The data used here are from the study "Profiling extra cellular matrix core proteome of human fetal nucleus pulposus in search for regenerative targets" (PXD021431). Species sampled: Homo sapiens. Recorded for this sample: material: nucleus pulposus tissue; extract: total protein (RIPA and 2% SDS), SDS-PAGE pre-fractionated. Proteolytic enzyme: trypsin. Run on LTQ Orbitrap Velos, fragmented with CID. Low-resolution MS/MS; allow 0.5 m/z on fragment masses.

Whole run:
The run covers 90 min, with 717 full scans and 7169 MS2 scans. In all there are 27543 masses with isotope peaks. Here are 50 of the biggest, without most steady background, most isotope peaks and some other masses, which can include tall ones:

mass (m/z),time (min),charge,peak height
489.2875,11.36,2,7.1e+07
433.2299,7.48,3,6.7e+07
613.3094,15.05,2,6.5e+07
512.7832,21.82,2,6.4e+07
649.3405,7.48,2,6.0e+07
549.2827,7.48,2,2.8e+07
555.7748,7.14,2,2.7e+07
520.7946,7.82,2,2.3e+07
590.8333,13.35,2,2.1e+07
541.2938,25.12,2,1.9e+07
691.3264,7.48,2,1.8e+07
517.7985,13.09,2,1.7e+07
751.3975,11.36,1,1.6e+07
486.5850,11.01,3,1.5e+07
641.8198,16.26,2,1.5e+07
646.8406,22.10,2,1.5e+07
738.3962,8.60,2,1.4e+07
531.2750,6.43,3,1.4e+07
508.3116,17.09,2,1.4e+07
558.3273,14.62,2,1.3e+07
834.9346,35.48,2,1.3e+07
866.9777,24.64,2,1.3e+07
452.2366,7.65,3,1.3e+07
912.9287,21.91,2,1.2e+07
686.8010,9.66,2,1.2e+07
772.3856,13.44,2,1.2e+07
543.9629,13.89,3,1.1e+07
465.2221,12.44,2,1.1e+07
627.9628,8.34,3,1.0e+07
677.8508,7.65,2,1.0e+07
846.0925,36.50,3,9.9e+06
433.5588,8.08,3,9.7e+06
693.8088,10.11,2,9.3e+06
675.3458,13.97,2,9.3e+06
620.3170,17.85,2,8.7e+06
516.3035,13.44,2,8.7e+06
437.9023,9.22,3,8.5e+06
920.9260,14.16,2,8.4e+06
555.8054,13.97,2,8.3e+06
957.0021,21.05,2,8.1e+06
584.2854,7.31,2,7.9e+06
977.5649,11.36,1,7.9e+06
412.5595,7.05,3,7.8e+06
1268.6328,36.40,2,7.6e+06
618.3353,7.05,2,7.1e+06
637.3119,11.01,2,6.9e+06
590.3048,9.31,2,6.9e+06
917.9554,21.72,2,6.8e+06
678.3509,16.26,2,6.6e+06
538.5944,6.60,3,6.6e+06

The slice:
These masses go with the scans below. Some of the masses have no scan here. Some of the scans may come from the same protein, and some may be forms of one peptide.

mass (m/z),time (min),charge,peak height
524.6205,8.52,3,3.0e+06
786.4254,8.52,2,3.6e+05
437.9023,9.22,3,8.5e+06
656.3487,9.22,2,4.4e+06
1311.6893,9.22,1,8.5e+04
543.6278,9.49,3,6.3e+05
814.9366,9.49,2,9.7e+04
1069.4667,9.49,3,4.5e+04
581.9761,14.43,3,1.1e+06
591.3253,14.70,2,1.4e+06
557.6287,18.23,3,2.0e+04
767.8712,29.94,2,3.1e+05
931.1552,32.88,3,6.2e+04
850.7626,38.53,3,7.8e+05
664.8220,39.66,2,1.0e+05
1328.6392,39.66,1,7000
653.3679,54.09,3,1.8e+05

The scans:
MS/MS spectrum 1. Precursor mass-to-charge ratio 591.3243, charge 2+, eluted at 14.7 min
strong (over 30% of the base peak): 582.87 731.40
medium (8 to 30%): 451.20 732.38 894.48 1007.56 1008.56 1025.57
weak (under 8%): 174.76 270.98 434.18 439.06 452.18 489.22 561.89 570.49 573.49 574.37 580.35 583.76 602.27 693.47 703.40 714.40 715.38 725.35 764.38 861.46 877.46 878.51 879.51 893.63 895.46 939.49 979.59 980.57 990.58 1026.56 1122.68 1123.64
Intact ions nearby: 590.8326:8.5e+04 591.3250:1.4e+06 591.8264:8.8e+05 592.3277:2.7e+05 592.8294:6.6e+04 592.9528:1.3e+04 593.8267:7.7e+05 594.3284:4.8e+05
Proposed peptides:
1) RFNALQ[Deamidated]YLR - 0.99
Source protein: Lumican (LUM, P51884)
Peak annotations: 434.18 (y3-NH3); 451.20 (y3); 452.18 (y3 13C); 489.22 (b4); 574.37 (a5); 580.35 (y4); 602.27 (b5); 693.47 (y5); 703.40 (a6); 714.40 (b6-NH3); 715.38 (b6-NH3 13C); 731.40 (b6); 732.38 (b6 13C); 764.38 (y6); 861.46 (y7-NH3); 877.46 (b7-NH3); 878.51 (y7); 879.51 (y7 13C); 894.48 (b7); 895.46 (b7 13C); 979.59 (a8); 990.58 (b8-NH3); 1007.56 (b8); 1025.57 (y8); 1026.56 (y8 13C)

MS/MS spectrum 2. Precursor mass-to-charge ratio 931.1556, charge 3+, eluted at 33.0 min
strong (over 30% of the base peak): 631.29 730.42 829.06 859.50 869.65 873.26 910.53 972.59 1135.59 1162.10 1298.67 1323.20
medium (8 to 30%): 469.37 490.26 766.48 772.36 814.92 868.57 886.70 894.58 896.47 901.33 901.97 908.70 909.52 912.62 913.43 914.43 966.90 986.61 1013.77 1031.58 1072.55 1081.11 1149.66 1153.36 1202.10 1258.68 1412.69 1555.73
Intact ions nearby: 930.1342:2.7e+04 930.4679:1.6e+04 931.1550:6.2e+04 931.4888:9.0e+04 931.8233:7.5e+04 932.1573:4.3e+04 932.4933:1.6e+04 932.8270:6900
Proposed peptides:
1) LKNIPTVNENLE[Methyl]NYYLEVNQLEK - 0.70
2) LKNIPTVNE[Methyl]NLENYYLEVNQLEK - 0.20
Source protein: Lumican (LUM, P51884)
Peak annotations (best match): 469.37 (b4); 631.29 (y5); 730.42 (y6); 766.48 (b7); 829.06 (b14²⁺); 859.50 (y7); 910.53 (b15²⁺); 966.90 (b16²⁺); 972.59 (y8); 1013.77 (y16²⁺); 1031.58 (b17²⁺); 1072.55 (b18-NH3²⁺ or b18-H2O²⁺); 1081.11 (b18²⁺); 1135.59 (y9); 1162.10 (y19²⁺); 1202.10 (b20²⁺); 1258.68 (b21²⁺); 1298.67 (y10); 1323.20 (b22²⁺); 1412.69 (y11); 1555.73 (y12)

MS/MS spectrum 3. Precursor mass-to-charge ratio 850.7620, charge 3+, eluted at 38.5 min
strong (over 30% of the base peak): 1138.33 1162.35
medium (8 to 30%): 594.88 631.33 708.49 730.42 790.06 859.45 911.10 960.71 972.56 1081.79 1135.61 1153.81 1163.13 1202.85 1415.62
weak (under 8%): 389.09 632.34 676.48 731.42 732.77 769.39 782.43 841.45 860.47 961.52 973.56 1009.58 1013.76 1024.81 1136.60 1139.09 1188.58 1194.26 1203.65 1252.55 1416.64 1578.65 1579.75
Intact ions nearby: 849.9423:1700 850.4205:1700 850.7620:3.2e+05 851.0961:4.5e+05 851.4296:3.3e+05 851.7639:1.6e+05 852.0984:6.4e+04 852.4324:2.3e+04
Proposed peptides:
1) NIPTVNE[Methyl]NLENYYLEVNQLEK - 0.85
Source protein: Lumican (LUM, P51884)
Peak annotations: 389.09 (y3); 631.33 (y5); 632.34 (y5 13C); 708.49 (b12²⁺); 730.42 (y6); 731.42 (y6 13C); 782.43 (b7); 790.06 (b13²⁺); 841.45 (y7-H2O); 859.45 (y7); 860.47 (y7 13C); 911.10 (b15²⁺); 960.71 (b16²⁺); 972.56 (y8); 973.56 (y8 13C); 1009.58 (b9); 1013.76 (y16²⁺); 1081.79 (b18²⁺); 1135.61 (y9); 1136.60 (y9 13C); 1138.33 (b19²⁺); 1162.35 (y19²⁺); 1202.85 (b20²⁺); 1252.55 (b11); 1415.62 (b12); 1416.64 (b12 13C); 1578.65 (b13); 1579.75 (b13 13C)

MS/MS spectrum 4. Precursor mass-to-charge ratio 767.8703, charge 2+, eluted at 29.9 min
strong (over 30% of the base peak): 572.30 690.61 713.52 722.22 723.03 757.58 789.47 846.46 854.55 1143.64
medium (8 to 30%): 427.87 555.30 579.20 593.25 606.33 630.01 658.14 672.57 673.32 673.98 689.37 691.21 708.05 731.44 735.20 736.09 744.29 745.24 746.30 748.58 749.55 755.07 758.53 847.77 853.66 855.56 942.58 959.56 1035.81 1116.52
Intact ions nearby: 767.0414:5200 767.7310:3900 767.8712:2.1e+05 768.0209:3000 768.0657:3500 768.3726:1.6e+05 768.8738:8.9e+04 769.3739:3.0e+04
Proposed peptides:
1) DFEPSLGPVC[Propionamide]PFR - 0.99
Source protein: Decorin (DCN, P07585)
Peak annotations: 572.30 (y10²⁺); 593.25 (y4); 689.37 (b6); 746.30 (b7); 789.47 (y6); 846.46 (y7); 942.58 (b9); 959.56 (y8); 1116.52 (b10); 1143.64 (y10)

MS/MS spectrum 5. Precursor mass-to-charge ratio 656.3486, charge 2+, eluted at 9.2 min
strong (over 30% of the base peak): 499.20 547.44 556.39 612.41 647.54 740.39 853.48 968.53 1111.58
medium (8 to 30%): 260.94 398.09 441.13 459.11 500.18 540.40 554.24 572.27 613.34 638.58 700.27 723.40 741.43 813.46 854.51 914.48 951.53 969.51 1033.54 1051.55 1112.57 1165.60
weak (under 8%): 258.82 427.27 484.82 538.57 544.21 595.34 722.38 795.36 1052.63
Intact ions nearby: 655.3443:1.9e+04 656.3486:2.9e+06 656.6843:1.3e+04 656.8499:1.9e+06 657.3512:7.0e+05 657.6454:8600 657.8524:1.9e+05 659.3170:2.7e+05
Proposed peptides:
1) SLE[Methyl]DLQLTHNK - 0.90
Source protein: Lumican (LUM, P51884)
Peak annotations: 398.09 (y3); 427.27 (y7²⁺); 441.13 (b4-H2O); 459.11 (b4); 484.82 (y8²⁺); 499.20 (y4); 500.18 (y4 13C); 544.21 (a5); 547.44 (y9-H2O²⁺); 554.24 (b5-H2O); 556.39 (y9²⁺); 572.27 (b5); 595.34 (y5-NH3); 612.41 (y5); 613.34 (y5 13C); 647.54 (p-H2O²⁺); 700.27 (b6); 722.38 (y6-H2O); 723.40 (y6-NH3); 740.39 (y6); 741.43 (y6 13C); 795.36 (b7-H2O); 813.46 (b7); 853.48 (y7); 854.51 (y7 13C); 914.48 (b8); 951.53 (y8-NH3); 968.53 (y8); 969.51 (y8 13C); 1033.54 (b9-H2O); 1051.55 (b9); 1052.63 (b9 13C); 1111.58 (y9); 1112.57 (y9 13C); 1165.60 (b10)

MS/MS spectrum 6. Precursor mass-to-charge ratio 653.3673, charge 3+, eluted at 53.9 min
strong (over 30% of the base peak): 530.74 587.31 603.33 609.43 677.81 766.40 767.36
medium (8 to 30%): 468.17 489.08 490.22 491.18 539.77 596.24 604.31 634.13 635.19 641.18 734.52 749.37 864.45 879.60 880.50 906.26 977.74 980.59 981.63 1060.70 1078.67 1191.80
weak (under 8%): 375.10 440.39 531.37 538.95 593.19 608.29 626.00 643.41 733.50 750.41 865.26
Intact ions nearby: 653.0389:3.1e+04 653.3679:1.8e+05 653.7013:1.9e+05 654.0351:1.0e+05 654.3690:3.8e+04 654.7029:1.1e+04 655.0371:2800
Proposed peptides:
1) LPSGLPVSLLTLYLDNN[Deamidated]K - 0.40
2) LPSGLPVSLLTLYLDN[Deamidated]NK - 0.30
3) LPSGLPVSLLTLYLDNNK selected as M+1 - 0.10
Source protein: Lumican (LUM, P51884), if the peptide is right
Peak annotations (best match): 440.39 (a5); 468.17 (b5); 491.18 (y4); 530.74 (b11-H2O²⁺); 538.95 (y9-H2O²⁺); 539.77 (b11²⁺); 587.31 (y5-NH3 or b12-H2O²⁺); 677.81 (b13²⁺); 733.50 (b8-H2O); 734.52 (b14²⁺); 749.37 (y6-H2O); 767.36 (y6); 864.45 (b9); 865.26 (b9 13C); 880.50 (y7); 977.74 (b10); 1060.70 (b11-H2O); 1078.67 (b11); 1191.80 (b12)

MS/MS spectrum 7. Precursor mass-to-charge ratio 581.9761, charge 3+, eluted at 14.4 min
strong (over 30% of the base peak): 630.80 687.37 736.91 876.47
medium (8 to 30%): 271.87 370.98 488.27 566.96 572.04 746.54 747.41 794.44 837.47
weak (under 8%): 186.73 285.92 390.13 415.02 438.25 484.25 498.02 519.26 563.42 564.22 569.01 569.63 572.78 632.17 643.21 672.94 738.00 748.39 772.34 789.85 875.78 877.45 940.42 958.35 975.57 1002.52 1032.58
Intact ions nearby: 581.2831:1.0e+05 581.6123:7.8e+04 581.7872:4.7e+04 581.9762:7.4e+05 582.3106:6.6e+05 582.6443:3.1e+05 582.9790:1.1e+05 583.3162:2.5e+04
Proposed peptides: no confident match

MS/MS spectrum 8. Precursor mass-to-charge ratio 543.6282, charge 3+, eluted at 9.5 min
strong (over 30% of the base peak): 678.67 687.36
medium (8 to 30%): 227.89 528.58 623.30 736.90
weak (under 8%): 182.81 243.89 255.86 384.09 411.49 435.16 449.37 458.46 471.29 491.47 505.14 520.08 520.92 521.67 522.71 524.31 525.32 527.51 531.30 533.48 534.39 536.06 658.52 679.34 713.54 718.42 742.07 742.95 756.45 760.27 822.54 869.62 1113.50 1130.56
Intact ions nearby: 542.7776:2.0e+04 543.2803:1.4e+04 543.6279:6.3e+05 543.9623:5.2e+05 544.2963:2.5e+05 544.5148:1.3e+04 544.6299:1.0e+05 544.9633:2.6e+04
Proposed peptides:
1) [Carbamidomethyl]-VVQC[Propionamide]SDLGLDKVPK - 0.85
Source protein: Decorin (DCN, P07585)
Peak annotations: 243.89 (y2); 255.86 (b2); 435.16 (y8²⁺); 536.06 (y10²⁺); 623.30 (y11²⁺); 678.67 (y12-H2O²⁺ or y12-NH3²⁺); 687.36 (y12²⁺); 736.90 (y13²⁺); 756.45 (y7); 760.27 (b6)

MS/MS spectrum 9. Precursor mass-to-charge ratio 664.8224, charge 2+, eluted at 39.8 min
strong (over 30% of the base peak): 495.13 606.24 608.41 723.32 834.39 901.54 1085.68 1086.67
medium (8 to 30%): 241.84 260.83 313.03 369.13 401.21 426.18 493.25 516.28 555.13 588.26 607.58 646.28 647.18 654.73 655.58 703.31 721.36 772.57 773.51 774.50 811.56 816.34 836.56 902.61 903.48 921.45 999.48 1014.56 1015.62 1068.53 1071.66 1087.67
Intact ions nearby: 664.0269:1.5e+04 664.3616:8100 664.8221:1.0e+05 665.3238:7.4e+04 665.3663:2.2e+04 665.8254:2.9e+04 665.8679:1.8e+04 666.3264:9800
Proposed peptides:
1) SLEYLDLSFNQ - 0.99
Source protein: Lumican (LUM, P51884)
Peak annotations: 493.25 (b4); 495.13 (y4); 588.26 (b5-H2O); 606.24 (b5); 608.41 (y5); 703.31 (b6-H2O); 721.36 (b6); 723.32 (y6); 816.34 (b7-H2O); 834.39 (b7); 921.45 (b8); 999.48 (y8); 1068.53 (b9)

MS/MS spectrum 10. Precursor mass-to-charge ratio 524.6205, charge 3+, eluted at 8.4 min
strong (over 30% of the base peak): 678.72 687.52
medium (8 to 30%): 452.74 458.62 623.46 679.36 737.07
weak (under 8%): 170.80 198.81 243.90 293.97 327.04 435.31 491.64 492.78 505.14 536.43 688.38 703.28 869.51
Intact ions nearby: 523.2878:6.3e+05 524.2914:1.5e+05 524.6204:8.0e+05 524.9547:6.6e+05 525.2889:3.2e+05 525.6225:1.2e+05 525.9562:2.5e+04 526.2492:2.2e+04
Relative to scan 8, the neutral mass is about 57.02 Da lighter. Recurring here: scan 8's y8²⁺, y10²⁺, y11²⁺, y12²⁺ and y13²⁺. Shifted by that mass: scan 8's b2 to 198.81.
Proposed peptides:
1) VVQC[Propionamide]SDLGLDKVPK - 0.99
Source protein: Decorin (DCN, P07585)
Peak annotations: 198.81 (b2); 327.04 (b3); 435.31 (y8²⁺); 458.62 (y12³⁺); 491.64 (y13³⁺); 536.43 (y10²⁺); 623.46 (y11²⁺); 678.72 (y12-NH3²⁺ or y12-H2O²⁺); 687.52 (y12²⁺); 737.07 (y13²⁺); 869.51 (y8)

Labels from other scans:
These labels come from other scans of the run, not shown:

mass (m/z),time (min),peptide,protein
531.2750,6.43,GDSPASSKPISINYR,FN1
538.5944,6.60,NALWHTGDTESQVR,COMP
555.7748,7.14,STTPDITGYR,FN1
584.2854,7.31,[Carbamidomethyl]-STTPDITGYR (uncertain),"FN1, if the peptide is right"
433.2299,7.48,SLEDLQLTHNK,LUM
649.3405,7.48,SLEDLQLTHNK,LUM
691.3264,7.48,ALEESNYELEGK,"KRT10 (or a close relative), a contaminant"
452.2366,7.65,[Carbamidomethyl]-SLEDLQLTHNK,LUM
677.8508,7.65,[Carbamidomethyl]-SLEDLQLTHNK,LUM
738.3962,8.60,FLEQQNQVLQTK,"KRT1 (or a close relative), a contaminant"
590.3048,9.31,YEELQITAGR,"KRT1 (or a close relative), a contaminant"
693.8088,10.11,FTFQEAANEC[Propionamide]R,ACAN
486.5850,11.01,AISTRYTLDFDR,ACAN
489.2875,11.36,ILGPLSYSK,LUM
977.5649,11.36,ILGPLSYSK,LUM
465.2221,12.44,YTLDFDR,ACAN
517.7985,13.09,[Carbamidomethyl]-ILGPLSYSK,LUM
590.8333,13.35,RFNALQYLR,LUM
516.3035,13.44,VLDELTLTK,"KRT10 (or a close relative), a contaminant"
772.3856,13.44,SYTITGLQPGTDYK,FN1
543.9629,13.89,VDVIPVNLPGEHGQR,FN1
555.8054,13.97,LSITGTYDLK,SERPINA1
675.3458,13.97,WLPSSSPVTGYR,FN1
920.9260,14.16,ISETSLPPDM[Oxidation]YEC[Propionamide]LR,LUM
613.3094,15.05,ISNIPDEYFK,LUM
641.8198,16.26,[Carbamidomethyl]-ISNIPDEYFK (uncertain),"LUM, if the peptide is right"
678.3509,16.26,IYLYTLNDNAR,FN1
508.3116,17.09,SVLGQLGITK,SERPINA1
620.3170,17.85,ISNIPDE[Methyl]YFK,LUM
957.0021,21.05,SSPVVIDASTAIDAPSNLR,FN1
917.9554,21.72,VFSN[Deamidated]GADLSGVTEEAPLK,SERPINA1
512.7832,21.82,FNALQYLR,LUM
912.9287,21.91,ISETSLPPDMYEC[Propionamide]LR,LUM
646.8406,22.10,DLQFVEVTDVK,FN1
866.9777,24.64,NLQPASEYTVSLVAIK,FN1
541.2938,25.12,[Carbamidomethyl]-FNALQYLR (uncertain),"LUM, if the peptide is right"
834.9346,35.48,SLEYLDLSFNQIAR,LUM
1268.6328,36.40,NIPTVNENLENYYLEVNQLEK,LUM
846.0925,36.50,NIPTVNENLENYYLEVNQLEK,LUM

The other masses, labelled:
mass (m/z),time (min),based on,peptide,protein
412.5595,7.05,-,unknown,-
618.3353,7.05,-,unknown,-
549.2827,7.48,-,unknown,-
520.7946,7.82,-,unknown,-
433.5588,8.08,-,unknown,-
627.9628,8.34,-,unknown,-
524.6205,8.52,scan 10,VVQC[Propionamide]SDLGLDKVPK,DCN
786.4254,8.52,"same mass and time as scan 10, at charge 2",VVQC[Propionamide]SDLGLDKVPK,DCN
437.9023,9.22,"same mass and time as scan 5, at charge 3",SLE[Methyl]DLQLTHNK,LUM
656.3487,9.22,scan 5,SLE[Methyl]DLQLTHNK,LUM
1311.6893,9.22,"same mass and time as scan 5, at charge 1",SLE[Methyl]DLQLTHNK,LUM
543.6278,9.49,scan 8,[Carbamidomethyl]-VVQC[Propionamide]SDLGLDKVPK,DCN
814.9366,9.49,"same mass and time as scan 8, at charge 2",[Carbamidomethyl]-VVQC[Propionamide]SDLGLDKVPK,DCN
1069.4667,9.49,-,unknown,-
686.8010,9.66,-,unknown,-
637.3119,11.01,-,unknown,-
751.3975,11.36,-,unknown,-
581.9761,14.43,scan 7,unknown,-
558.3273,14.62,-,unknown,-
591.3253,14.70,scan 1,RFNALQ[Deamidated]YLR,LUM
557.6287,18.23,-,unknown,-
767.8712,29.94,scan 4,DFEPSLGPVC[Propionamide]PFR,DCN
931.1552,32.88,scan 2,LKNIPTVNENLE[Methyl]NYYLEVNQLEK (site uncertain),LUM
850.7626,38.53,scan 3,NIPTVNE[Methyl]NLENYYLEVNQLEK,LUM
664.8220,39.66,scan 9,SLEYLDLSFNQ,LUM
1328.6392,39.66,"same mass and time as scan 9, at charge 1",SLEYLDLSFNQ,LUM
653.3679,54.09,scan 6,LPSGLPVSLLTLYLDNN[Deamidated]K (only a guess),"LUM, if the peptide is right"

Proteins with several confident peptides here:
- Scans 1, 2, 3, 5 and 9: 5 peptides of Lumican (LUM, P51884). These scans cover residues 138-148, 185-195, 227-235 and 266-288 of its 338 residues. Scan 6 may belong here too.
- Scans 4, 8 and 10: 2 peptides of Decorin (DCN, P07585). These scans cover residues 45-57 and 64-77 of its 359 residues.